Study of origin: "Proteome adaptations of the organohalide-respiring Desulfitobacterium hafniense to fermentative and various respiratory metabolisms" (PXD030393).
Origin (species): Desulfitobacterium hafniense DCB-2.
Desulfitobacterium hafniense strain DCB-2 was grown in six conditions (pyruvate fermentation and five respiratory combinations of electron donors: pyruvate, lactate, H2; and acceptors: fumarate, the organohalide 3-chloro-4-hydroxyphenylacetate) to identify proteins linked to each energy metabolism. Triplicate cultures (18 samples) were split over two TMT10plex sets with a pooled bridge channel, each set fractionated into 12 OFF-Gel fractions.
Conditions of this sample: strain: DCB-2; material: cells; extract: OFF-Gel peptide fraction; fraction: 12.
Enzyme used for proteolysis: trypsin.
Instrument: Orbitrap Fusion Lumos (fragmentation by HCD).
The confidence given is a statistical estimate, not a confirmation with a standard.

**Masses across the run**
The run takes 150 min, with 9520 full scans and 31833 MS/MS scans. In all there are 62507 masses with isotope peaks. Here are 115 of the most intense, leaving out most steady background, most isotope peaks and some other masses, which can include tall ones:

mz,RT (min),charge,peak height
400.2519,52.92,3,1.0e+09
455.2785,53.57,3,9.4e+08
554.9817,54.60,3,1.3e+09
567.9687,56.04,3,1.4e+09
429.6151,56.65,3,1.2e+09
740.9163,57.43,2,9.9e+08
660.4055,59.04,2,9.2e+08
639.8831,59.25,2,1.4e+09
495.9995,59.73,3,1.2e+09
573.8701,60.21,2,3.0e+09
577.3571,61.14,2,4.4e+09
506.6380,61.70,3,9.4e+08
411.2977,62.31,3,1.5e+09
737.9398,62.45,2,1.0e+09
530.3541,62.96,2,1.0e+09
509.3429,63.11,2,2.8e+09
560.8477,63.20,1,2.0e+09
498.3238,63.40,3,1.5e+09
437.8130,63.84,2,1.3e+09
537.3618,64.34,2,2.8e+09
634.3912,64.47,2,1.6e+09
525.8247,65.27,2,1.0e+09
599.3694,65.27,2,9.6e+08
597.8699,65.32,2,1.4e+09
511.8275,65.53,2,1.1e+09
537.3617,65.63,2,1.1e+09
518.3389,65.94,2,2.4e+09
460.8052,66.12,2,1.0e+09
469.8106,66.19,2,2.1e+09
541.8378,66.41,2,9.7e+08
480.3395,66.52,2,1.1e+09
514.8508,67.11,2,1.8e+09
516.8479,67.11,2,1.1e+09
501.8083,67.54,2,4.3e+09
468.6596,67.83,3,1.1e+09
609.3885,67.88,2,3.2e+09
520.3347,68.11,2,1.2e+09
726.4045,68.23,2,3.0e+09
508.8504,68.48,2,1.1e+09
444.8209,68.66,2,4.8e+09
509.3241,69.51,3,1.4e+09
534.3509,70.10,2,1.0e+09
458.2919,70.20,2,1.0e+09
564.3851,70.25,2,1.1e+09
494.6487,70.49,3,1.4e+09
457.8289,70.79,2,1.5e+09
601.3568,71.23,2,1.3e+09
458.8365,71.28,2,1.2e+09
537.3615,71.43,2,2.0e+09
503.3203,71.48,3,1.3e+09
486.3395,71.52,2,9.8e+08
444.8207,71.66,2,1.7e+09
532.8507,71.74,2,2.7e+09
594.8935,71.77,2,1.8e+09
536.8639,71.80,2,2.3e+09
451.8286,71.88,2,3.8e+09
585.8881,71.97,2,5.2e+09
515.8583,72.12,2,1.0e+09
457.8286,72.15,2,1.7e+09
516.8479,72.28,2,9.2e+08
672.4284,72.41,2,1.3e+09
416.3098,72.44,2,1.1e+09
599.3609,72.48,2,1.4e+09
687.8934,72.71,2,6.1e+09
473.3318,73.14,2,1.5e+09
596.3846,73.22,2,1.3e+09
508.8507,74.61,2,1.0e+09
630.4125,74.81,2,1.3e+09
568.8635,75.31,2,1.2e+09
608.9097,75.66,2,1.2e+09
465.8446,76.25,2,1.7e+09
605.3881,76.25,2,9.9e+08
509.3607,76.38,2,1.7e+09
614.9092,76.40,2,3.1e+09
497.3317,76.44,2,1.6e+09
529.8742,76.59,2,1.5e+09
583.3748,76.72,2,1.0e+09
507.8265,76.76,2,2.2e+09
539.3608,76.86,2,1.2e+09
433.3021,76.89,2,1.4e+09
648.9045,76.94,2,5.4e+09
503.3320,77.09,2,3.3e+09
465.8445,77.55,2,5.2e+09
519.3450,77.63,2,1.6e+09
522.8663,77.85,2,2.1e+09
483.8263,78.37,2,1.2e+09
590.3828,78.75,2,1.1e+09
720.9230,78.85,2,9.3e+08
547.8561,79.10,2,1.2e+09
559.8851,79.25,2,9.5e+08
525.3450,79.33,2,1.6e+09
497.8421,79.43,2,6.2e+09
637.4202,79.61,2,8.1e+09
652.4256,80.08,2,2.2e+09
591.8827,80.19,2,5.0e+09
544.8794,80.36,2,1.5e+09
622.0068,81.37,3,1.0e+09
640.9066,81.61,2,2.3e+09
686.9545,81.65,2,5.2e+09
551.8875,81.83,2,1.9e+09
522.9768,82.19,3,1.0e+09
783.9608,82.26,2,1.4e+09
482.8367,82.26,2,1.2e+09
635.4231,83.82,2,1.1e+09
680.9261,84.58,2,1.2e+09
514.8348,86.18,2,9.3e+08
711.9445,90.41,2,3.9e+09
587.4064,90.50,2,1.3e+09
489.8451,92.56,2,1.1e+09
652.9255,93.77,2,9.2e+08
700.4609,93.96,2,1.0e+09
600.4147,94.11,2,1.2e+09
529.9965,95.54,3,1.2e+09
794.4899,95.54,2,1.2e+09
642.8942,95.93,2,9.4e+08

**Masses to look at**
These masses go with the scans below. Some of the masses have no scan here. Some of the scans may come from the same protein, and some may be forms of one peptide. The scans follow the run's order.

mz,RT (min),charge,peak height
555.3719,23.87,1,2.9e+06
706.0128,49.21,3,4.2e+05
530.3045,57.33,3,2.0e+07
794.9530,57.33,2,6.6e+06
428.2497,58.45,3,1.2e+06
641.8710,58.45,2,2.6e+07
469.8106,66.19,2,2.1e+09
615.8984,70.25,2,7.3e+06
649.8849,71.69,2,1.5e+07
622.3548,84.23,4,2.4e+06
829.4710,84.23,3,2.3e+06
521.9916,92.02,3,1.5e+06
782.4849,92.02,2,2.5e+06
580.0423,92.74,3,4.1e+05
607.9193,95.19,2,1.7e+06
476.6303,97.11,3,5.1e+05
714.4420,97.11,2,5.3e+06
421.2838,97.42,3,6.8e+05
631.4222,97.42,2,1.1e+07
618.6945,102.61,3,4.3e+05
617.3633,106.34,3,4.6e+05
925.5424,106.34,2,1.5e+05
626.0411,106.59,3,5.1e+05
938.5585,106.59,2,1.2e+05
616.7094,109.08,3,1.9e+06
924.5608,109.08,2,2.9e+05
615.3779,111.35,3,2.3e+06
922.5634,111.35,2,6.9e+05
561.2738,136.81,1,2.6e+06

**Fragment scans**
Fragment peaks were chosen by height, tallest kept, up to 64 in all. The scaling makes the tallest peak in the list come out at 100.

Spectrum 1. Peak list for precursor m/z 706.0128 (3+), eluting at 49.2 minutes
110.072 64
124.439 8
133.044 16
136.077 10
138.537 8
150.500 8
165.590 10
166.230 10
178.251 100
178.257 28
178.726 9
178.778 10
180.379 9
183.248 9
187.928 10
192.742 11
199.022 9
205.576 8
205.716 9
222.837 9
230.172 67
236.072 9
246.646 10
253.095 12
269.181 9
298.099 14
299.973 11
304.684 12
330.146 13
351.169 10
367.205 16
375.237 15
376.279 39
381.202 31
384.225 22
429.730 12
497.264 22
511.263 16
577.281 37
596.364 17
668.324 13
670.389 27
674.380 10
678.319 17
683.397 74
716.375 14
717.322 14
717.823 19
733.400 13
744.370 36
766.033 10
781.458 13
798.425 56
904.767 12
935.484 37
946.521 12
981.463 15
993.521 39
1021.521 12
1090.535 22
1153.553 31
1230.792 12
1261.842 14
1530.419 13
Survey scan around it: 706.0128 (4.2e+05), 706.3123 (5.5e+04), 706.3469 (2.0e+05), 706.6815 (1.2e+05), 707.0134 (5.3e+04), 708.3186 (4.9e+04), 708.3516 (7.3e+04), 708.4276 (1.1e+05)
Call: [TMT6plex]-RGTGC[Carbamidomethyl]PYC[Carbamidomethyl]HDSGYK[TMT6plex] [0.99]
Annotated peaks: imm. H 110.07, imm. C(cam) 133.04, imm. Y 136.08, intact tag 230.17, y_1 376.28, b_5^2+ 381.20, b_6^2+ 429.73, b_7^2+ 511.26, y_3 596.36, y_9^2+ 678.32, y_4 683.40, b_10^2+ 717.32, b_10^2+ isotope 717.82, b_5-NH3 744.37, y_5 798.43, y_6 935.48, a_7 993.52, b_7 1021.52

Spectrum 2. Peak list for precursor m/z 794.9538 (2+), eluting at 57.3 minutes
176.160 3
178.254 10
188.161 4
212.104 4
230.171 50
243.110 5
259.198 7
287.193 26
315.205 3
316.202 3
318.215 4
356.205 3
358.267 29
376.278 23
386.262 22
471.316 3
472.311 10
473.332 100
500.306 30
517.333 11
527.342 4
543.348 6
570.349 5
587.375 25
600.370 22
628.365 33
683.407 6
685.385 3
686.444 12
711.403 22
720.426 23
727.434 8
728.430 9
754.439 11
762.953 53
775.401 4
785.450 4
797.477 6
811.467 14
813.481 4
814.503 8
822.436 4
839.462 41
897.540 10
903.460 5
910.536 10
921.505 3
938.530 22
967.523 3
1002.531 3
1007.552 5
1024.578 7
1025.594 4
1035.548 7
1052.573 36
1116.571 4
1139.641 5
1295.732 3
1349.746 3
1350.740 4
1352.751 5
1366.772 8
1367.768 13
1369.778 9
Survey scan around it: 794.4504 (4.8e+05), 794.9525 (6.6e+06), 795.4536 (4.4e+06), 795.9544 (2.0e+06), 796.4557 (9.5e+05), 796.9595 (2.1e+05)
Call: [TMT6plex]-GVNQM[Oxidation]QVNPK[TMT6plex] [0.99]
Annotated peaks: internal-NP 212.10, intact tag 230.17, internal-NQ 243.11, a_1 259.20, b_1 287.19, a_2 358.27, y_1 376.28, b_2 386.26, a_3 472.31, y_2 473.33, b_3 500.31, y_3-NH3 570.35, y_3 587.38, a_4 600.37, b_4 628.37, y_4 686.44, b_5-CH4SO 711.40, precursor-CH4SO^2+ 762.95, b_5 775.40, y_5-NH3 797.48, y_5 814.50, b_6-CH4SO 839.46, y_6-CH4SO 897.54, b_6 903.46, b_7-CH4SO 938.53, b_7 1002.53, y_7-CH4SO 1025.59, b_8-CH4SO 1052.57, b_8 1116.57, y_8-CH4SO 1139.64

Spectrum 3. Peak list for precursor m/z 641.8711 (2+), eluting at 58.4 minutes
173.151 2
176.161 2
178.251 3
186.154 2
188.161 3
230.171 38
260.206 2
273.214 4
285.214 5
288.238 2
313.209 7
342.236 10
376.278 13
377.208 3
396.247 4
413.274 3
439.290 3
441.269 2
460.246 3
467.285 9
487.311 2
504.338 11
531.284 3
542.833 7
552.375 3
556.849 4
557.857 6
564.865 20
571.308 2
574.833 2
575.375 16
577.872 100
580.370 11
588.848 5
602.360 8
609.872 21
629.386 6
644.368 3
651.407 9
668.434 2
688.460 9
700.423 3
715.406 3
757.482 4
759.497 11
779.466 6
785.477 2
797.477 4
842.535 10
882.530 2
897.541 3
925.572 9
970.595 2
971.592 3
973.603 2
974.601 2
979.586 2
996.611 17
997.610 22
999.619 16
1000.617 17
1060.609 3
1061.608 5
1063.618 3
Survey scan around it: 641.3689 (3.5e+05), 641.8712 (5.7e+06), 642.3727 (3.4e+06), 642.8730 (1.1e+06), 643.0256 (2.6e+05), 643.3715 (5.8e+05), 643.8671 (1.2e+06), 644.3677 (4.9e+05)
Call: [TMT6plex]-M[Oxidation]M[Oxidation]ALAQK[TMT6plex] [0.90]
Annotated peaks: intact tag 230.17, y_1 376.28, b_1 377.21, b_2-CH4SO 460.25, y_2-NH3 487.31, y_2 504.34, b_3-CH4SO 531.28, y_3 575.38, precursor-CH4SO^2+ 609.87, b_4-CH4SO 644.37, y_4 688.46, b_5-CH4SO 715.41, y_5 759.50, y_6-CH4SO 842.54

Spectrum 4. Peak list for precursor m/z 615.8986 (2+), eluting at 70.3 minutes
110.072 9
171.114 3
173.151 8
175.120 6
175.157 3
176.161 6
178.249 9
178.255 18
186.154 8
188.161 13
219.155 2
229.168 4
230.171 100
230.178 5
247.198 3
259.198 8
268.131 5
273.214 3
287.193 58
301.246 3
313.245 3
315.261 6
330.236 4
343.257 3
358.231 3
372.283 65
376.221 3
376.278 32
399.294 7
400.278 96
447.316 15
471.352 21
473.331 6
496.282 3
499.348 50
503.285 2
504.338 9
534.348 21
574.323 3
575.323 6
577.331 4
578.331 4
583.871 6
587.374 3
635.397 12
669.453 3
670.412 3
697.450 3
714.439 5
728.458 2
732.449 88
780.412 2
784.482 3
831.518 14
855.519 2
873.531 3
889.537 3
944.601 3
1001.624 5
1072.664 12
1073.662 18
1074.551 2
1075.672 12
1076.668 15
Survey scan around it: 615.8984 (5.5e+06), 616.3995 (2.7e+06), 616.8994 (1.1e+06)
Call: [TMT6plex]-GIVPTSAK[TMT6plex] [0.99]
Annotated peaks: intact tag 230.17, a_1 259.20, b_1 287.19, a_2 372.28, y_1 376.28, b_2 400.28, y_2 447.32, a_3 471.35, b_3 499.35, y_3 534.35, y_4 635.40, a_5 669.45, b_5 697.45, y_5-H2O 714.44, y_5 732.45, b_6 784.48, y_6 831.52, b_7 855.52, y_7 944.60

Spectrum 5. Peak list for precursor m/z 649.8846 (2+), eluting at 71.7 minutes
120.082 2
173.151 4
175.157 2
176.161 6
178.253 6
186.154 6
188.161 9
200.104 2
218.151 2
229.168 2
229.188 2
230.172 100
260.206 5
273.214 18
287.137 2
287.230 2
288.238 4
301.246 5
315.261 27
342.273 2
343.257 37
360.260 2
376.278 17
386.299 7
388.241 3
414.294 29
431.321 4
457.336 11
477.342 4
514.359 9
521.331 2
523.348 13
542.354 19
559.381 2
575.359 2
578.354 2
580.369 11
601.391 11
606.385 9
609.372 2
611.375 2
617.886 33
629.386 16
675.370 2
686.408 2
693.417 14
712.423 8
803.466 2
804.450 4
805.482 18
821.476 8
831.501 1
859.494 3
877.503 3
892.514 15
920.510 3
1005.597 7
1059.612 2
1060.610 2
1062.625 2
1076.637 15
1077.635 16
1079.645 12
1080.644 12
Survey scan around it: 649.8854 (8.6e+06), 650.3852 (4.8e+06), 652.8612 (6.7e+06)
Call: [TMT6plex]-LAQSM[Oxidation]FK[TMT6plex] [0.85]
Annotated peaks: imm. F 120.08, intact tag 230.17, internal-AQS 287.14, a_1 315.26, b_1 343.26, y_1 376.28, a_2 386.30, b_2 414.29, a_3 514.36, y_2 523.35, b_3 542.35, a_4 601.39, y_3-CH4SO 606.39, b_4-H2O 611.38, precursor-CH4SO^2+ 617.89, b_4 629.39, y_4-CH4SO 693.42, b_5-CH4SO 712.42, y_5-CH4SO 821.48, b_6-CH4SO 859.49, y_6-CH4SO 892.51

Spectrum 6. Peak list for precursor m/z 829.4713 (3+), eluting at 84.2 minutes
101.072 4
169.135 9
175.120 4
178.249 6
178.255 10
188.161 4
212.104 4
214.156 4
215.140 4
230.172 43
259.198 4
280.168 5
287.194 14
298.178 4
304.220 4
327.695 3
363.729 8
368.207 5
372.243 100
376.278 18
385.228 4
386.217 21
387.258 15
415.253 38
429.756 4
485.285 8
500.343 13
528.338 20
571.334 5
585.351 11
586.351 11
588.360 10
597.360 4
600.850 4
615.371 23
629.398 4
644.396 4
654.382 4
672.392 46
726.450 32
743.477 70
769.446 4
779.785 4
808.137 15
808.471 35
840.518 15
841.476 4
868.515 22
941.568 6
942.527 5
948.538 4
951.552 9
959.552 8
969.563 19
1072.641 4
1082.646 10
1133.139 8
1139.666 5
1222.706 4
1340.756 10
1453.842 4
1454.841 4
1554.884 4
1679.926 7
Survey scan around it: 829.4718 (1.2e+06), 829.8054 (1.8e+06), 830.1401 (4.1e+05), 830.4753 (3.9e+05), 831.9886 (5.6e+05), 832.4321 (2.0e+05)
Call: [TMT6plex]-GQLSGPVTLGM[Oxidation]QITDPNRK[TMT6plex] [0.99]
Annotated peaks: imm. Q 101.07, internal-PN 212.10, internal-TL 215.14, intact tag 230.17, a_1 259.20, internal-PVT-H2O 280.17, b_1 287.19, internal-PVT 298.18, y_4-NH3^2+ 363.73, internal-PNR 368.21, y_4^2+ 372.24, y_1 376.28, a_2 387.26, b_2 415.25, y_5^2+ 429.76, a_3 500.34, b_3 528.34, b_4-H2O 597.36, y_8^2+ 600.85, b_4 615.37, y_3-NH3 629.40, a_5 644.40, b_5-H2O 654.38, b_5 672.39, y_4-NH3 726.45, y_4 743.48, b_6 769.45, precursor-CH4SO^3+ 808.14, precursor-CH4SO^3+ isotope 808.47, a_7 840.52, y_5-NH3 841.48, b_7 868.52, a_8 941.57, y_6-NH3 942.53, b_8-H2O 951.55, y_6 959.55, b_8 969.56, y_7 1072.64, b_9 1082.65, b_10 1139.67, b_11-CH4SO 1222.71, y_10-CH4SO 1340.76, y_11-CH4SO 1453.84, y_11-CH4SO isotope 1454.84, y_12-CH4SO 1554.88, b_15-CH4SO 1679.93

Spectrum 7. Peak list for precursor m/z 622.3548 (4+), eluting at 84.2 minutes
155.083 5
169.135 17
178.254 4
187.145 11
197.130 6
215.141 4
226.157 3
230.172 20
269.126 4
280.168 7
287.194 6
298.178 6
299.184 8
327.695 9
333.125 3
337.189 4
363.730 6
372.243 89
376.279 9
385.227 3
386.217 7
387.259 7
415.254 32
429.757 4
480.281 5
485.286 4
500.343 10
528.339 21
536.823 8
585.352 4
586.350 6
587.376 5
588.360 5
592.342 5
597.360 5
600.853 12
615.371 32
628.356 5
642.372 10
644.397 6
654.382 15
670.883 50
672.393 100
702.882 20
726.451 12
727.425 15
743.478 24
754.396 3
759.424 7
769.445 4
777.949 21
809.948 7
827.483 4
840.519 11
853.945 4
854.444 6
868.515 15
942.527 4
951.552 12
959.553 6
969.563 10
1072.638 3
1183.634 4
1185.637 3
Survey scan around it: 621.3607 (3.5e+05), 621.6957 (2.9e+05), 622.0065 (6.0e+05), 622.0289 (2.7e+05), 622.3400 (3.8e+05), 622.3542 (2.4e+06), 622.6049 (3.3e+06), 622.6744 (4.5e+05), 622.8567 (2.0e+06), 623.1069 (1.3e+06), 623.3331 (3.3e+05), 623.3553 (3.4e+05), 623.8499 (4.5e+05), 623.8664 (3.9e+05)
Same neutral mass as scan 6, at another charge and at about the same time. The peaks in common include scan 6's b_8, y_1, y_4, y_4^2+, y_5^2+, y_6, y_7 and y_8^2+.
Call: [TMT6plex]-GQLSGPVTLGM[Oxidation]QITDPNRK[TMT6plex] [0.99]
Annotated peaks: internal-GP 155.08, internal-PV-CO 169.14, internal-TL-CO 187.15, internal-PV 197.13, internal-TL 215.14, intact tag 230.17, internal-PVT-H2O 280.17, b_1 287.19, internal-PVT 298.18, internal-GM[Oxidation]Q 333.13, y_4-NH3^2+ 363.73, y_4^2+ 372.24, y_1 376.28, a_2 387.26, b_2 415.25, y_5^2+ 429.76, y_6^2+ 480.28, a_3 500.34, b_3 528.34, y_7^2+ 536.82, a_4 587.38, y_8-NH3^2+ 592.34, b_4-H2O 597.36, y_8^2+ 600.85, b_4 615.37, a_5 644.40, b_5-H2O 654.38, y_10-CH4SO^2+ 670.88, b_5 672.39, y_10^2+ 702.88, y_4-NH3 726.45, y_11-CH4SO^2+ 727.43, y_4 743.48, y_11^2+ 759.42, b_6 769.45, y_12-CH4SO^2+ 777.95, y_12^2+ 809.95, a_7 840.52, b_7 868.52, y_6-NH3 942.53, b_8-H2O 951.55, y_6 959.55, b_8 969.56, y_7 1072.64

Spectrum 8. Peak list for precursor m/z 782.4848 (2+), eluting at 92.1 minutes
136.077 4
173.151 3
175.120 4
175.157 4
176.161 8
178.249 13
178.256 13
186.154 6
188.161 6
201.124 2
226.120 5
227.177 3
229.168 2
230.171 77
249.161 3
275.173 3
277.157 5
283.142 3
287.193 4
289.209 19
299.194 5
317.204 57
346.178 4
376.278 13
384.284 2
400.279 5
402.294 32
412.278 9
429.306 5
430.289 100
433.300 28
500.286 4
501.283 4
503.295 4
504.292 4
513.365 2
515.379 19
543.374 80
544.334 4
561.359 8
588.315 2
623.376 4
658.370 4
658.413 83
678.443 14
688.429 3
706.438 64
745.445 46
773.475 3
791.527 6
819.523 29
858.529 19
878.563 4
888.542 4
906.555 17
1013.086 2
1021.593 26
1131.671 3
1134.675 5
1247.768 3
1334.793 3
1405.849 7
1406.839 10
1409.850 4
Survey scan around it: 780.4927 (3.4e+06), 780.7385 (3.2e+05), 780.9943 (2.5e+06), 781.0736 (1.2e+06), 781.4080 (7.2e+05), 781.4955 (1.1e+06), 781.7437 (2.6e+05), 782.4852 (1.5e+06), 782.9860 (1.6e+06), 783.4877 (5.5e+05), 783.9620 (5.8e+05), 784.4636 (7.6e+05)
Call: [TMT6plex]-SLIYLSPQGK[TMT6plex] [0.99]
Annotated peaks: imm. Y 136.08, internal-LS 201.12, internal-PQ 226.12, internal-LI 227.18, intact tag 230.17, internal-IY-CO 249.16, internal-IY 277.16, internal-PQG 283.14, a_1 289.21, b_1 317.20, y_1 376.28, a_2 402.29, b_2-H2O 412.28, b_2 430.29, y_2 433.30, a_3 515.38, b_3 543.37, y_3-NH3 544.33, y_3 561.36, y_4 658.41, a_4 678.44, b_4-H2O 688.43, b_4 706.44, y_5 745.45, precursor-H2O^2+ 773.48, a_5 791.53, b_5 819.52, y_6 858.53, a_6 878.56, b_6-H2O 888.54, b_6 906.56, y_7 1021.59, b_8 1131.67, y_8 1134.68, y_9 1247.77

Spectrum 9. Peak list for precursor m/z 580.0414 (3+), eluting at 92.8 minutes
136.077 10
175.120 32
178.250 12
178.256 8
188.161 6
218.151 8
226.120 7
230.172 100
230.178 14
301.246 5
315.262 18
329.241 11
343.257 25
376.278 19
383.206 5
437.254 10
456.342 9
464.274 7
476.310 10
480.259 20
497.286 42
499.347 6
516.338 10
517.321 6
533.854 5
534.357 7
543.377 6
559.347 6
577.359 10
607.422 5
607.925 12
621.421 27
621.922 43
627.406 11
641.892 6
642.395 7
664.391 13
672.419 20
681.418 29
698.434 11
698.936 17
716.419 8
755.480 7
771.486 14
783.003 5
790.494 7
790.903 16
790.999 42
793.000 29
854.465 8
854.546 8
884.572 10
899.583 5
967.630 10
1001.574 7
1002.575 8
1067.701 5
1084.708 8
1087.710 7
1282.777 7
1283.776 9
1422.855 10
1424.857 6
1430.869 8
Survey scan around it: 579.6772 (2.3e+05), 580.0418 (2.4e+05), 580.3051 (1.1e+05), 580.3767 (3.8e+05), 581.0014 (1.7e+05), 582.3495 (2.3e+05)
Call: [TMT6plex]-ILSEVLK[TMT6plex]PPQR [0.99]
Annotated peaks: y_1 175.12, intact tag 230.17, a_1 315.26, b_1 343.26, y_3-NH3 383.21, b_2 456.34, y_4-NH3 480.26, y_4 497.29, y_7^2+ 533.85, y_7^2+ isotope 534.36, b_3 543.38, b_7^2+ 621.42, y_9^2+ 641.89, y_9^2+ isotope 642.40, b_4 672.42, y_10^2+ 698.43, y_10^2+ isotope 698.94, b_5 771.49, y_5 854.55, b_6 884.57, y_6 967.63, y_9 1282.78, y_9 isotope 1283.78

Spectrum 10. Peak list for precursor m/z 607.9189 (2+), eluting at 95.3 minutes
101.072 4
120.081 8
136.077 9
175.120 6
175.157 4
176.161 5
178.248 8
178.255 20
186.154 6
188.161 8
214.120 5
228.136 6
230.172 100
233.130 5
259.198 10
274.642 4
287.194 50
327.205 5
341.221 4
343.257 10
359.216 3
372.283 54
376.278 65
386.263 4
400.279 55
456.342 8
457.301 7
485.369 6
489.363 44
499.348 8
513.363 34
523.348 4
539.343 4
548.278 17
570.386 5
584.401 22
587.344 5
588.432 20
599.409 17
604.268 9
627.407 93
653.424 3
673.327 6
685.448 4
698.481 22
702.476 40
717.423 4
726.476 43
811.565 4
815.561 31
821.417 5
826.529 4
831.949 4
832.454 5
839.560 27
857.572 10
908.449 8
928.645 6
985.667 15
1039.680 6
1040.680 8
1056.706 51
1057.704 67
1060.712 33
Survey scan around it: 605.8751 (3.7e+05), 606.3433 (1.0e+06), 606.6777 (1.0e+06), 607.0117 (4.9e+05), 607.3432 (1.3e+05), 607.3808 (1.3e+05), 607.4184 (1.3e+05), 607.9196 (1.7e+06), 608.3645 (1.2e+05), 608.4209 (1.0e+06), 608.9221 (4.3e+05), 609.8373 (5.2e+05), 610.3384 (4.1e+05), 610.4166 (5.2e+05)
Call: [TMT6plex]-GIINVLK[TMT6plex] [0.99]
Annotated peaks: internal-NV 214.12, internal-IN 228.14, intact tag 230.17, a_1 259.20, b_1 287.19, internal-INV 327.21, internal-IIN 341.22, a_2 372.28, y_1 376.28, b_2 400.28, a_3 485.37, y_2 489.36, b_3 513.36, y_3 588.43, precursor-NH3^2+ 599.41, b_4 627.41, y_4-NH3 685.45, a_5 698.48, y_4 702.48, b_5 726.48, a_6 811.57, y_5 815.56, b_6 839.56, y_6 928.65

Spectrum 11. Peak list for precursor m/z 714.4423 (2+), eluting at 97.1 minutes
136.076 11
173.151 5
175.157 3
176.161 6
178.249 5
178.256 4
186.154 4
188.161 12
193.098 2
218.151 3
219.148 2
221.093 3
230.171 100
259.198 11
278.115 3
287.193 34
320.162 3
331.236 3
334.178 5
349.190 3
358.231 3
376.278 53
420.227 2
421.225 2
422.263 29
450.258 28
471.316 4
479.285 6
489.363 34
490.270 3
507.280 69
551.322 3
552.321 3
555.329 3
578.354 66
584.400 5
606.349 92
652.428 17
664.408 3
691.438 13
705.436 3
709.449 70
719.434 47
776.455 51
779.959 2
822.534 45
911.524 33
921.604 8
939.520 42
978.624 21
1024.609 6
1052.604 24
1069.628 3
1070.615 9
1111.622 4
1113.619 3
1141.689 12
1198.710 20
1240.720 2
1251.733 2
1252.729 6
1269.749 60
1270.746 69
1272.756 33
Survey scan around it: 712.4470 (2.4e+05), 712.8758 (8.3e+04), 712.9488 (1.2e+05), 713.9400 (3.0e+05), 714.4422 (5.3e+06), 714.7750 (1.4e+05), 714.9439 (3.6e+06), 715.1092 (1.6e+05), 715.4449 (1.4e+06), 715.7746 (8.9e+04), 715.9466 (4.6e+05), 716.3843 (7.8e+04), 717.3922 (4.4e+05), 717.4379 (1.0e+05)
Call: [TMT6plex]-GYGVIGYLK[TMT6plex] [0.99]
Annotated peaks: imm. Y 136.08, internal-YG-CO 193.10, internal-YG 221.09, intact tag 230.17, a_1 259.20, b_1 287.19, internal-YGV 320.16, internal-IGY 334.18, y_1 376.28, a_2 422.26, b_2 450.26, a_3 479.29, y_2 489.36, b_3 507.28, a_4 578.35, b_4 606.35, y_3 652.43, y_4-H2O 691.44, precursor-H2O^2+ 705.44, y_4 709.45, b_5 719.43, b_6 776.46, y_5 822.53, a_7 911.52, y_6 921.60, b_7 939.52, y_7 978.62, a_8 1024.61, b_8 1052.60, y_8 1141.69

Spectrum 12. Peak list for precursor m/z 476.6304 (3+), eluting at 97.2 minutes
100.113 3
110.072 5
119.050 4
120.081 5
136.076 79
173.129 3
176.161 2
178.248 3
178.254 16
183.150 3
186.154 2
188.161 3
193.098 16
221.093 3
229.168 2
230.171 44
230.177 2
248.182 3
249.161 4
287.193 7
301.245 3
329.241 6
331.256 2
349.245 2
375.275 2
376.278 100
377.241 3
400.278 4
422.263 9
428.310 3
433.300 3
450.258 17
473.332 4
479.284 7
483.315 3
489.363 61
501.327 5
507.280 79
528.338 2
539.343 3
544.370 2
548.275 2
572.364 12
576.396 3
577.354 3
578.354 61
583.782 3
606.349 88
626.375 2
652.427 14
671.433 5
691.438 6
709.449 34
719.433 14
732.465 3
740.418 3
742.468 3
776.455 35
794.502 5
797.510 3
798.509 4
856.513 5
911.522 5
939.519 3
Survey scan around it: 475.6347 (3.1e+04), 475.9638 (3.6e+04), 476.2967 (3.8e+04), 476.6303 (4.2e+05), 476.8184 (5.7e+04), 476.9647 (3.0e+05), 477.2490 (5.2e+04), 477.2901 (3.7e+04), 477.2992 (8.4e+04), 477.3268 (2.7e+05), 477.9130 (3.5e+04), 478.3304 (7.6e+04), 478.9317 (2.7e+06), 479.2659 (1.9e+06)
Same neutral mass as scan 11, in a different charge state and at about the same time. Recurring here: that scan's b_4, b_5, b_6, b_7, y_1, y_2, y_3 and y_4.
Call: [TMT6plex]-GYGVIGYLK[TMT6plex] [0.99]
Annotated peaks: imm. Y 136.08, internal-YG-CO 193.10, internal-YG 221.09, intact tag 230.17, b_1 287.19, y_1 376.28, a_2 422.26, b_2 450.26, a_3 479.28, y_2 489.36, b_3 507.28, a_4 578.35, b_4 606.35, y_3 652.43, y_4-H2O 691.44, y_4 709.45, b_5 719.43, b_6 776.46, a_7 911.52, b_7 939.52

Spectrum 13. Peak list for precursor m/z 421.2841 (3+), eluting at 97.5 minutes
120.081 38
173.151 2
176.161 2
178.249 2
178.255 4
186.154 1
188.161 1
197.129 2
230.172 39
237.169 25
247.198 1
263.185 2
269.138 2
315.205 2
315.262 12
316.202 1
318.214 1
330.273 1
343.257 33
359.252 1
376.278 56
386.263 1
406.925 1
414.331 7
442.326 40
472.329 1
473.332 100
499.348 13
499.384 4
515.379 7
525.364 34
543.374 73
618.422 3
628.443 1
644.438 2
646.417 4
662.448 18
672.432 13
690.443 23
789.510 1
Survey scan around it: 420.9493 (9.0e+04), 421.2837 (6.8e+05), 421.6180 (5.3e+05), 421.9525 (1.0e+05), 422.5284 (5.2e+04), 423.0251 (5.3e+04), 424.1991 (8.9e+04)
Call: [TMT6plex]-LVTFVPK[TMT6plex] [0.99]
Annotated peaks: imm. F 120.08, internal-VP 197.13, intact tag 230.17, y_2^2+ 237.17, a_1 315.26, b_1 343.26, y_1-NH3 359.25, y_1 376.28, a_2 414.33, b_2 442.33, y_2 473.33, a_3 515.38, b_3-H2O 525.36, b_3 543.37, a_4 662.45, b_4-H2O 672.43, b_4 690.44, b_5 789.51

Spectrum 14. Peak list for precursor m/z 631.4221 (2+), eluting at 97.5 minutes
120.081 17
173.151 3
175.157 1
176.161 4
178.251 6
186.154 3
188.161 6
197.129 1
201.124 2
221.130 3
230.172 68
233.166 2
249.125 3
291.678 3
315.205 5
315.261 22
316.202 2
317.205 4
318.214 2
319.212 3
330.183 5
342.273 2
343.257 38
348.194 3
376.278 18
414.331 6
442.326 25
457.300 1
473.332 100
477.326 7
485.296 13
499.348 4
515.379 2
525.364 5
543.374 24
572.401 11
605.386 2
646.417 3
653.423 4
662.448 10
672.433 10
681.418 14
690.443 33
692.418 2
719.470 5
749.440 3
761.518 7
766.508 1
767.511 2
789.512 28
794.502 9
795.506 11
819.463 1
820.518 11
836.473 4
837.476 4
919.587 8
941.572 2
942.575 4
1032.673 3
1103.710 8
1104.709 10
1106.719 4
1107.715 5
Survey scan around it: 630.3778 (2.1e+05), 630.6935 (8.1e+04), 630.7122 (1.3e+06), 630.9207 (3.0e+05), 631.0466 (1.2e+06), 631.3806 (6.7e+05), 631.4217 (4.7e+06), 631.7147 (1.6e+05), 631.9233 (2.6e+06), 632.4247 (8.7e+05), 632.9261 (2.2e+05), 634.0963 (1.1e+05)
The same neutral mass as scan 13, in a different charge state and at about the same time. Shared peaks include scan 13's b_1, b_2, b_3, b_4, b_5, y_1 and y_2.
Call: [TMT6plex]-LVTFVPK[TMT6plex] [0.99]
Annotated peaks: imm. F 120.08, internal-VP 197.13, internal-VT 201.12, internal-TF-CO 221.13, intact tag 230.17, internal-TF 249.13, a_1 315.26, internal-VTF-H2O 330.18, b_1 343.26, internal-VTF 348.19, y_1 376.28, a_2 414.33, b_2 442.33, y_2 473.33, a_3 515.38, b_3-H2O 525.36, b_3 543.37, y_3 572.40, a_4 662.45, b_4-H2O 672.43, b_4 690.44, y_4 719.47, a_5 761.52, b_5 789.51, y_5 820.52, y_6 919.59
Further peaks fit a co-eluting peptide: [TMT6plex]-SPAPVLFISGSQTK[TMT6plex], charge 3, m/z 630.71; its peaks: y_2 477.33, b_3 485.30, y_3 605.39, b_5 681.42, y_4 692.42, y_5 749.44, b_6 794.50, y_6 836.47, b_7 941.57

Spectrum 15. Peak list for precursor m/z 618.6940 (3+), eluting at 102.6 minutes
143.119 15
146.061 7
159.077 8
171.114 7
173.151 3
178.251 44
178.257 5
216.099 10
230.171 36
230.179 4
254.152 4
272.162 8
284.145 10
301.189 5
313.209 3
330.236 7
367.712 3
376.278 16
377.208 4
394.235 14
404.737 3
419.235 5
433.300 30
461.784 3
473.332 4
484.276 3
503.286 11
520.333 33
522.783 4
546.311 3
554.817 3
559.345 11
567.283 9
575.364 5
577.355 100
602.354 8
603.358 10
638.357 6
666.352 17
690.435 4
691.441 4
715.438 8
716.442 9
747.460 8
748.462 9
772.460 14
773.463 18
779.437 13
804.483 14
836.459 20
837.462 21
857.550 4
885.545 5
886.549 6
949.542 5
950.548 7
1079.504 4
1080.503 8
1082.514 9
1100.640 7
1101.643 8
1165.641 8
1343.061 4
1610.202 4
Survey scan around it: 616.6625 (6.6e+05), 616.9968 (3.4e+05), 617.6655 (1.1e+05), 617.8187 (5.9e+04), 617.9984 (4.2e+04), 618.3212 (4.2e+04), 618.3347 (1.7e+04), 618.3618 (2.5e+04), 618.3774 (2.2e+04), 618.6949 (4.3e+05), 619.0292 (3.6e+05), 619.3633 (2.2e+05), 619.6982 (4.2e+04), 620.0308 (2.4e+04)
Call: [TMT6plex]-M[Oxidation]W[Trp->Kynurenin]VIGLTGGIGSGK[TMT6plex] [0.90]
Annotated peaks: internal-IG-CO 143.12, internal-TG 159.08, internal-IG 171.11, internal-TGG 216.10, intact tag 230.17, internal-GLT-H2O 254.15, internal-GLT 272.16, y_1 376.28, b_1 377.21, y_7-NH3^2+ 394.24, y_2 433.30, b_2-CH4SO 503.29, y_3 520.33, y_4-H2O 559.35, b_2 567.28, y_4 577.36, b_3-CH4SO 602.35, a_3 638.36, b_3 666.35, y_5 690.44, b_4-CH4SO 715.44, y_6 747.46, b_5-CH4SO 772.46, b_4 779.44, y_7 804.48, b_5 836.46, b_5 isotope 837.46, b_6-CH4SO 885.55, b_6 949.54, b_9-CH4SO 1100.64, b_9-CH4SO isotope 1101.64

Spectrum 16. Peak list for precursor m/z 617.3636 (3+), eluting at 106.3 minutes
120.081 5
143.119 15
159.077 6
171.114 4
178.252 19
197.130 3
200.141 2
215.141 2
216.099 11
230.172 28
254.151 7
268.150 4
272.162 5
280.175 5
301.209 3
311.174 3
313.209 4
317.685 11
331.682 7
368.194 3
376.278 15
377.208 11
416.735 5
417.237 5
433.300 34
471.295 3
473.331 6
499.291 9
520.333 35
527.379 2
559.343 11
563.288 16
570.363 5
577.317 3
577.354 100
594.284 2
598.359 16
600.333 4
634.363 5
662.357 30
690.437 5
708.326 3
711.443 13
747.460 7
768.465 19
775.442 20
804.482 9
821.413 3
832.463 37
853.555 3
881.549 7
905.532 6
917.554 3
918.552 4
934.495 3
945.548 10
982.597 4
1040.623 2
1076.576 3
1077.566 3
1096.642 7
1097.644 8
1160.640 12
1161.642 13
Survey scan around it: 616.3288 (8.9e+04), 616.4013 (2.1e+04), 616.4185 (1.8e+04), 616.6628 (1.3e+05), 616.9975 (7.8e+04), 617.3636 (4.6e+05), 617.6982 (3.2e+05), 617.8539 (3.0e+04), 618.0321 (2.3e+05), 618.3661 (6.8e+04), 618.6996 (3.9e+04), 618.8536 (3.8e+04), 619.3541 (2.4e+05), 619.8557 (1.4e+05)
Relative to scan 15, this peptide measures about 3.99 Da lighter. Shared peaks include scan 15's b_1, y_1, y_2, y_3, y_4, y_5, y_6 and y_7. Shifted by that mass: scan 15's b_2 to 563.29, b_3 to 662.36, b_4 to 775.44, b_5 to 832.46, b_6 to 945.55.
Call: [TMT6plex]-M[Oxidation]WVIGLTGGIGSGK[TMT6plex] [0.99]
Annotated peaks: internal-IG-CO 143.12, internal-TG 159.08, internal-IG 171.11, internal-LT-H2O 197.13, internal-LT 215.14, internal-TGG 216.10, intact tag 230.17, internal-GLT-H2O 254.15, internal-GLT 272.16, y_4-H2O^2+ 280.18, y_1 376.28, b_1 377.21, y_2 433.30, b_2-CH4SO 499.29, y_3 520.33, y_4-H2O 559.34, b_2 563.29, y_4 577.35, b_3-CH4SO 598.36, a_3 634.36, b_3 662.36, y_5 690.44, b_4-CH4SO 711.44, y_6 747.46, b_5-CH4SO 768.47, b_4 775.44, y_7 804.48, b_5 832.46, b_6-CH4SO 881.55, y_8 905.53, a_6 917.55, b_6 945.55, b_7-CH4SO 982.60, b_9-CH4SO 1096.64, b_9-CH4SO isotope 1097.64, b_9 1160.64, b_9 isotope 1161.64

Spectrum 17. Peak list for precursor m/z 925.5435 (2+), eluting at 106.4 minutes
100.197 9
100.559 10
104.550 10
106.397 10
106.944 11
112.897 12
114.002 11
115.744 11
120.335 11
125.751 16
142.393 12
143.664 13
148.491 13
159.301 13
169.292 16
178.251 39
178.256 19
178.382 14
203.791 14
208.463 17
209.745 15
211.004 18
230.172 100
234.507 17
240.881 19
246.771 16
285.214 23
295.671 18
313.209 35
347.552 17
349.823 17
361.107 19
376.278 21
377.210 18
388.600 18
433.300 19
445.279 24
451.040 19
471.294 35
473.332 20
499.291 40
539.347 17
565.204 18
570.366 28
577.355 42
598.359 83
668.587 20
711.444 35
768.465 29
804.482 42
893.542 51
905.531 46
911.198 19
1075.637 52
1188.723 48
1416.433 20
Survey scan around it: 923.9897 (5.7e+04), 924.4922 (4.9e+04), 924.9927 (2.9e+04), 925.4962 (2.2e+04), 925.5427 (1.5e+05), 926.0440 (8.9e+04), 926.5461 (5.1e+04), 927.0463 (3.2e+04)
Same neutral mass as scan 16, in a different charge state and at about the same time. Recurring here: that scan's b_1, y_1, y_2, y_4, y_7 and y_8.
Call: [TMT6plex]-M[Oxidation]WVIGLTGGIGSGK[TMT6plex] [0.99]
Annotated peaks: intact tag 230.17, y_1 376.28, b_1 377.21, y_2 433.30, b_2-CH4SO 499.29, y_4 577.36, b_3-CH4SO 598.36, b_4-CH4SO 711.44, b_5-CH4SO 768.47, y_7 804.48, precursor-CH4SO^2+ 893.54, y_8 905.53, y_10 1075.64, y_11 1188.72

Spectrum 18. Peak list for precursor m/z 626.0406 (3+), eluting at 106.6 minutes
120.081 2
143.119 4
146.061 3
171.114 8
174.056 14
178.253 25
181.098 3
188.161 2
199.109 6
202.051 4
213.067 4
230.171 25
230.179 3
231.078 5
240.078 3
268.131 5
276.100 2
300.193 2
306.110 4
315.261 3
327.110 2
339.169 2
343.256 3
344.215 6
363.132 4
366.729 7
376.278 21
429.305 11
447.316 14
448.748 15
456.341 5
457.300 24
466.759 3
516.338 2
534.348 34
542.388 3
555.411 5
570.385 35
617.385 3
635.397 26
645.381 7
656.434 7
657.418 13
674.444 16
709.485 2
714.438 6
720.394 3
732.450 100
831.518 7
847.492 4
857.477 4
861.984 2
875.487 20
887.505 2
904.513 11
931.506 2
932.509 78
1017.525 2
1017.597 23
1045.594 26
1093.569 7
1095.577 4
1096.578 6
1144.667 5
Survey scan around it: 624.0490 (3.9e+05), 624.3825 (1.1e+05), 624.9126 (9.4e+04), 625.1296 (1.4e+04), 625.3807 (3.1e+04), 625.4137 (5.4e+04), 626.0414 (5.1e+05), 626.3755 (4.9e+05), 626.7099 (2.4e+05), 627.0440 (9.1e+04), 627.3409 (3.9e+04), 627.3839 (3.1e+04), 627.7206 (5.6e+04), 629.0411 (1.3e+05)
Against scan 4, this peptide measures about 645.32 Da heavier. Recurring here: scan 4's y_1, y_2, y_3, y_4, y_5 and y_6. Moved by the same mass: that scan's b_1 to 932.51 (b_7 here), b_2 to 1045.59 (b_8 here), b_3 to 1144.67 (b_9 here).
Call: [TMT6plex]-GGILSW[Dioxidation]GIVPTSAK[TMT6plex] [0.90]
Annotated peaks: internal-GI-CO 143.12, internal-GI 171.11, internal-PT-H2O 181.10, internal-PT 199.11, intact tag 230.17, internal-W[Dioxidation]G 276.10, internal-SW[Dioxidation] 306.11, b_2 344.22, internal-SW[Dioxidation]G 363.13, y_5^2+ 366.73, y_1 376.28, a_3 429.31, y_2 447.32, b_3 457.30, y_3-H2O 516.34, y_3 534.35, a_4 542.39, b_4 570.39, y_4-H2O 617.39, y_4 635.40, b_5 657.42, y_5-H2O 714.44, y_5 732.45, y_6 831.52, a_6 847.49, b_6-H2O 857.48, b_6 875.49, a_7 904.51, b_7 932.51, a_8 1017.60, b_8 1045.59, b_9 1144.67

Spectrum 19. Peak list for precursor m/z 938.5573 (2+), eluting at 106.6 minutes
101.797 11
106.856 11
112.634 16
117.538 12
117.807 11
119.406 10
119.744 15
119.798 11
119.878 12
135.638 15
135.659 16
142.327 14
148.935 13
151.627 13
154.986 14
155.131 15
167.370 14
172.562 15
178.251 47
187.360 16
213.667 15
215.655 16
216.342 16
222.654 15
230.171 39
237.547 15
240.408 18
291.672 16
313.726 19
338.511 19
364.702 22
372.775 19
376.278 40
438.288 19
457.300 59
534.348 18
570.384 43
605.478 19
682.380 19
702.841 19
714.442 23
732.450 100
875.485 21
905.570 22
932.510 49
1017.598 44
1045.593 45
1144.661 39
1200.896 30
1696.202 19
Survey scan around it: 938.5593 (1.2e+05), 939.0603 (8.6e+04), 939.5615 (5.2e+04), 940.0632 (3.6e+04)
Same neutral mass as scan 18, in a different charge state and at about the same time. Recurring here: scan 18's b_4, b_6, b_7, b_8, b_9, y_1, y_3 and y_5.
Call: [TMT6plex]-GGILSW[Dioxidation]GIVPTSAK[TMT6plex] [0.90]
Annotated peaks: intact tag 230.17, y_1 376.28, b_3 457.30, y_3 534.35, b_4 570.38, y_5-H2O 714.44, y_5 732.45, b_6 875.49, b_7 932.51, a_8 1017.60, b_8 1045.59, b_9 1144.66

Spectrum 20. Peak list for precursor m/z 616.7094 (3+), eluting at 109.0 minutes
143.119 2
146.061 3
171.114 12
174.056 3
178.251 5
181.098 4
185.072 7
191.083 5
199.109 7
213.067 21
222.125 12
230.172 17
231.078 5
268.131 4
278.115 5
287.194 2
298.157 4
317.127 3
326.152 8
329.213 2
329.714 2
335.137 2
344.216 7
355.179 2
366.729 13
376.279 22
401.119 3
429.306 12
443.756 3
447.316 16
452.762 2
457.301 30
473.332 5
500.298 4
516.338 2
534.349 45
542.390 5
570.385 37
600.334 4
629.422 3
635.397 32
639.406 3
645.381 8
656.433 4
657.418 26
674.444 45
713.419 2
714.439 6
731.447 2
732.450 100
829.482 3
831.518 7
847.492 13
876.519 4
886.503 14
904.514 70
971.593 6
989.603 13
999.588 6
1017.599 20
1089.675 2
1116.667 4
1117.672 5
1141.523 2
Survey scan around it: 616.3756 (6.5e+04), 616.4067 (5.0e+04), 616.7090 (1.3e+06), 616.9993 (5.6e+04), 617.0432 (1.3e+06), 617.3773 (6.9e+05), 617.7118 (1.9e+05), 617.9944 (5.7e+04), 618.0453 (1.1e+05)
Compared with scan 18, this peptide measures about 27.99 Da lighter. Shared peaks include that scan's b_5, y_1, y_2, y_3, y_4, y_5, y_5^2+ and y_6. Moved by the same mass: scan 18's b_6 to 847.49, b_7 to 904.51, b_8 to 1017.60, b_9 to 1116.67.
Call: [TMT6plex]-GGILSW[Trp->Kynurenin]GIVPTSAK[TMT6plex] [0.90]
Annotated peaks: internal-GI-CO 143.12, internal-GI 171.11, internal-PT-H2O 181.10, internal-PT 199.11, intact tag 230.17, internal-SW[Trp->Kynurenin] 278.12, b_1 287.19, internal-SW[Trp->Kynurenin]G-H2O 317.13, internal-SW[Trp->Kynurenin]G 335.14, b_2 344.22, y_5^2+ 366.73, y_1 376.28, a_3 429.31, y_2 447.32, b_3 457.30, y_3-H2O 516.34, y_3 534.35, a_4 542.39, b_4 570.39, a_5 629.42, y_4 635.40, b_5-H2O 639.41, b_5 657.42, y_5-H2O 714.44, y_5 732.45, b_6-H2O 829.48, y_6 831.52, b_6 847.49, a_7 876.52, b_7-H2O 886.50, b_7 904.51, a_8 989.60, b_8-H2O 999.59, b_8 1017.60, b_9 1116.67

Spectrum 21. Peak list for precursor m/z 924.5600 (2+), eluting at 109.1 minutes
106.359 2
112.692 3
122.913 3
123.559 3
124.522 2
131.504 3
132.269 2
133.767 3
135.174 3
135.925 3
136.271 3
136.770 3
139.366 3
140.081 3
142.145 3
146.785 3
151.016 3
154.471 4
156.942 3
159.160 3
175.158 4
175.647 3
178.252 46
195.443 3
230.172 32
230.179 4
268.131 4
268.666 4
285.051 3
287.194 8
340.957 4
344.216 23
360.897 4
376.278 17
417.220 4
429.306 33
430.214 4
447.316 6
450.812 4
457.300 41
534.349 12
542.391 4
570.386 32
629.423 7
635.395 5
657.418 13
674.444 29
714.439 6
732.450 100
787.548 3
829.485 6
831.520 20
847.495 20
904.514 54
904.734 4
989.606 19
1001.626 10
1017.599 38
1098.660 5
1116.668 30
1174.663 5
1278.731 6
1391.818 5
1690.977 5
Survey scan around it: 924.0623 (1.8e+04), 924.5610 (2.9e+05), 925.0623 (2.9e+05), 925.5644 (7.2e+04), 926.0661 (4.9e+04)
Same neutral mass as scan 20, at another charge and at about the same time. Recurring here: that scan's b_8, b_9, y_1, y_2, y_3, y_4, y_5 and y_6.
Call: [TMT6plex]-GGILSW[Trp->Kynurenin]GIVPTSAK[TMT6plex] [0.90]
Annotated peaks: intact tag 230.17, b_1 287.19, b_2 344.22, y_1 376.28, a_3 429.31, y_2 447.32, b_3 457.30, y_3 534.35, a_4 542.39, b_4 570.39, a_5 629.42, y_4 635.40, b_5 657.42, y_5-H2O 714.44, y_5 732.45, b_6-H2O 829.49, y_6 831.52, b_6 847.50, b_7 904.51, a_8 989.61, y_8 1001.63, b_8 1017.60, b_9-H2O 1098.66, b_9 1116.67, y_10 1278.73, y_11 1391.82

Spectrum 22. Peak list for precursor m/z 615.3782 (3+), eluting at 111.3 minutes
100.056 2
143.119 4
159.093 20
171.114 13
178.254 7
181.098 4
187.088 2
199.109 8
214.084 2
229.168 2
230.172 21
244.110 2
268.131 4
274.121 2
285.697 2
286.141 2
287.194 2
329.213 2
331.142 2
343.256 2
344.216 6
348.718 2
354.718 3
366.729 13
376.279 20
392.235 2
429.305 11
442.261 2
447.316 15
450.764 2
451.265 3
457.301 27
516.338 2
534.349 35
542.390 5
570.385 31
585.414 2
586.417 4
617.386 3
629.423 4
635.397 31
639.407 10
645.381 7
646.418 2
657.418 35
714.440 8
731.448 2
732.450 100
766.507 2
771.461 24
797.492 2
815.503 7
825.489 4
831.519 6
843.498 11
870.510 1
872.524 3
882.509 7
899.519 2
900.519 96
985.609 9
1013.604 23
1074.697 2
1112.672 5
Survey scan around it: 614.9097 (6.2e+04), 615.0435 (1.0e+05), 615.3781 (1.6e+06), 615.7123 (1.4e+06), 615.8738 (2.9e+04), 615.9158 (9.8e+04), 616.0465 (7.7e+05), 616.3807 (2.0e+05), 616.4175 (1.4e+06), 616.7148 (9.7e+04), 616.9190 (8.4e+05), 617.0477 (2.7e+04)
Against scan 21, this peptide measures about 3.99 Da lighter. Recurring here: that scan's b_4, b_5, y_1, y_2, y_3, y_4, y_5 and y_6. Moved by the same mass: that scan's b_6 to 843.50, b_7 to 900.52, b_8 to 1013.60, b_9 to 1112.67.
Call: [TMT6plex]-GGILSWGIVPTSAK[TMT6plex] [0.99]
Annotated peaks: internal-GI-CO 143.12, imm. W 159.09, internal-GI 171.11, internal-PT-H2O 181.10, internal-PT 199.11, intact tag 230.17, internal-WG 244.11, internal-PTS-H2O 268.13, internal-SW 274.12, internal-PTS 286.14, b_1 287.19, internal-SWG 331.14, b_2 344.22, y_5^2+ 366.73, y_1 376.28, a_3 429.31, y_2 447.32, b_3 457.30, y_3-H2O 516.34, y_3 534.35, a_4 542.39, b_4 570.39, y_4-H2O 617.39, a_5 629.42, y_4 635.40, b_5-H2O 639.41, b_5 657.42, y_5-H2O 714.44, y_5 732.45, a_6 815.50, b_6-H2O 825.49, y_6 831.52, b_6 843.50, a_7 872.52, b_7-H2O 882.51, b_7 900.52, a_8 985.61, b_8 1013.60, b_9 1112.67

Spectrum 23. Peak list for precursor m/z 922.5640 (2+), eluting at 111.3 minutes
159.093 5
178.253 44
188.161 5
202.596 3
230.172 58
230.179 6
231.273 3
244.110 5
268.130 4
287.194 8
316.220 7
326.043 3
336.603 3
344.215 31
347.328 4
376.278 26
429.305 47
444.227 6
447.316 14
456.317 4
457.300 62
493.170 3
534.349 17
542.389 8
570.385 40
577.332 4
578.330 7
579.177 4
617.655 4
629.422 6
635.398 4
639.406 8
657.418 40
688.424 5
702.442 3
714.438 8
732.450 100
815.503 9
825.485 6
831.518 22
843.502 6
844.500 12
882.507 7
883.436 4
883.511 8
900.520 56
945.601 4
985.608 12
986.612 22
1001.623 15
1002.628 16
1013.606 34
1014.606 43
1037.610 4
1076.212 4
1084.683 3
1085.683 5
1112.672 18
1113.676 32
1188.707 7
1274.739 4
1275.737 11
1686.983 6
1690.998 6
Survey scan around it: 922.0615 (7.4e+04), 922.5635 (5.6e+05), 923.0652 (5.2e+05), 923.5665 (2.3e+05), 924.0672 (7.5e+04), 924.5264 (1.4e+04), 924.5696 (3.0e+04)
The same neutral mass as scan 22, in a different charge state and at about the same time. Shared peaks include that scan's b_8, b_9, y_1, y_2, y_3, y_4, y_5 and y_6.
Call: [TMT6plex]-GGILSWGIVPTSAK[TMT6plex] [0.99]
Annotated peaks: imm. W 159.09, intact tag 230.17, internal-WG 244.11, b_1 287.19, a_2 316.22, b_2 344.22, y_1 376.28, a_3 429.31, internal-LSWG 444.23, y_2 447.32, b_3 457.30, y_3 534.35, a_4 542.39, b_4 570.39, a_5 629.42, y_4 635.40, b_5-H2O 639.41, b_5 657.42, y_5-H2O 714.44, y_5 732.45, a_6 815.50, b_6-H2O 825.49, y_6 831.52, b_6 843.50, b_7-H2O 882.51, b_7 900.52, a_8 985.61, y_8 1001.62, y_8 isotope 1002.63, b_8 1013.61, b_8 isotope 1014.61, a_9 1084.68, b_9 1112.67, y_10 1274.74

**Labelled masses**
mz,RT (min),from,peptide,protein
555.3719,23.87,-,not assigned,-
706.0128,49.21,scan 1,[TMT6plex]-RGTGC[Carbamidomethyl]PYC[Carbamidomethyl]HDSGYK[TMT6plex],Type II secretion system protein E (B8FQB2)
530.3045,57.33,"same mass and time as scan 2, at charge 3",[TMT6plex]-GVNQM[Oxidation]QVNPK[TMT6plex],Type II secretion system protein E (B8FQB2)
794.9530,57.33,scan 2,[TMT6plex]-GVNQM[Oxidation]QVNPK[TMT6plex],Type II secretion system protein E (B8FQB2)
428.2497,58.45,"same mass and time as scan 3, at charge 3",[TMT6plex]-M[Oxidation]M[Oxidation]ALAQK[TMT6plex],Methyltransferase type 12 (B8FRY0)
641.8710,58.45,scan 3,[TMT6plex]-M[Oxidation]M[Oxidation]ALAQK[TMT6plex],Methyltransferase type 12 (B8FRY0)
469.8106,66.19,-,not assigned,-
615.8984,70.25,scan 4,[TMT6plex]-GIVPTSAK[TMT6plex],Methionine synthase (B8FTB5)
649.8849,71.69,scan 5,[TMT6plex]-LAQSM[Oxidation]FK[TMT6plex],Methyltransferase type 12 (B8FRY0)
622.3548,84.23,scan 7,[TMT6plex]-GQLSGPVTLGM[Oxidation]QITDPNRK[TMT6plex],Methionine synthase (B8FTB5)
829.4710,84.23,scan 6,[TMT6plex]-GQLSGPVTLGM[Oxidation]QITDPNRK[TMT6plex],Methionine synthase (B8FTB5)
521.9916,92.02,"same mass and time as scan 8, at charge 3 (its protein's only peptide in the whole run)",[TMT6plex]-SLIYLSPQGK[TMT6plex],"Transcriptional regulator, MarR family (B8FW64) (rests on one peptide)"
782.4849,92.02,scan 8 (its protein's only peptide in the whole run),[TMT6plex]-SLIYLSPQGK[TMT6plex],"Transcriptional regulator, MarR family (B8FW64) (rests on one peptide)"
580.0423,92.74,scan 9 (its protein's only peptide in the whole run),[TMT6plex]-ILSEVLK[TMT6plex]PPQR,Phosphate butyryltransferase (B8FQA0) (rests on one peptide)
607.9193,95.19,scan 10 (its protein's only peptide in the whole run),[TMT6plex]-GIINVLK[TMT6plex],ATP synthase F1 subunit delta (B8FYD2) (rests on one peptide)
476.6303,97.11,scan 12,[TMT6plex]-GYGVIGYLK[TMT6plex],GTP cyclohydrolase 1 type 2 homolog (B8FTX9)
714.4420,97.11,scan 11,[TMT6plex]-GYGVIGYLK[TMT6plex],GTP cyclohydrolase 1 type 2 homolog (B8FTX9)
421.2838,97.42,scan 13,[TMT6plex]-LVTFVPK[TMT6plex],GTP cyclohydrolase 1 type 2 homolog (B8FTX9)
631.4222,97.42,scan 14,[TMT6plex]-LVTFVPK[TMT6plex],GTP cyclohydrolase 1 type 2 homolog (B8FTX9)
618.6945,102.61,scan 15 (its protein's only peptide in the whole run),[TMT6plex]-M[Oxidation]W[Trp->Kynurenin]VIGLTGGIGSGK[TMT6plex],coaE (rests on one peptide)
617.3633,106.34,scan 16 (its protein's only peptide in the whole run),[TMT6plex]-M[Oxidation]WVIGLTGGIGSGK[TMT6plex],coaE (rests on one peptide)
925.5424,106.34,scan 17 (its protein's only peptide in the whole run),[TMT6plex]-M[Oxidation]WVIGLTGGIGSGK[TMT6plex],coaE (rests on one peptide)
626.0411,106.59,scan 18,[TMT6plex]-GGILSW[Dioxidation]GIVPTSAK[TMT6plex],Methionine synthase (B8FTB5)
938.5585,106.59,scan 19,[TMT6plex]-GGILSW[Dioxidation]GIVPTSAK[TMT6plex],Methionine synthase (B8FTB5)
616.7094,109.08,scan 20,[TMT6plex]-GGILSW[Trp->Kynurenin]GIVPTSAK[TMT6plex],Methionine synthase (B8FTB5)
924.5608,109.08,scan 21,[TMT6plex]-GGILSW[Trp->Kynurenin]GIVPTSAK[TMT6plex],Methionine synthase (B8FTB5)
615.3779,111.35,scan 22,[TMT6plex]-GGILSWGIVPTSAK[TMT6plex],Methionine synthase (B8FTB5)
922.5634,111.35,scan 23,[TMT6plex]-GGILSWGIVPTSAK[TMT6plex],Methionine synthase (B8FTB5)
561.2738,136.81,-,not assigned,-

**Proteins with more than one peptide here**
- Scans 1 and 2: 2 peptides of Type II secretion system protein E (Dhaf_3555, B8FQB2). These scans cover residues 369-378 and 494-507 of its 573 residues.
- Scans 3 and 5: 2 peptides of Methyltransferase type 12 (Dhaf_2081, B8FRY0). These scans cover residues 32-38 and 74-80 of its 242 residues.
- Scans 4, 6, 7, 18, 19, 20, 21, 22 and 23: 3 peptides of Methionine synthase (Dhaf_2318, B8FTB5). These scans cover residues 137-155 and 278-291 of its 357 residues.
- Scans 11, 12, 13 and 14: 2 peptides of GTP cyclohydrolase 1 type 2 homolog (Dhaf_4214, B8FTX9). These scans cover residues 138-144 and 249-257 of its 388 residues.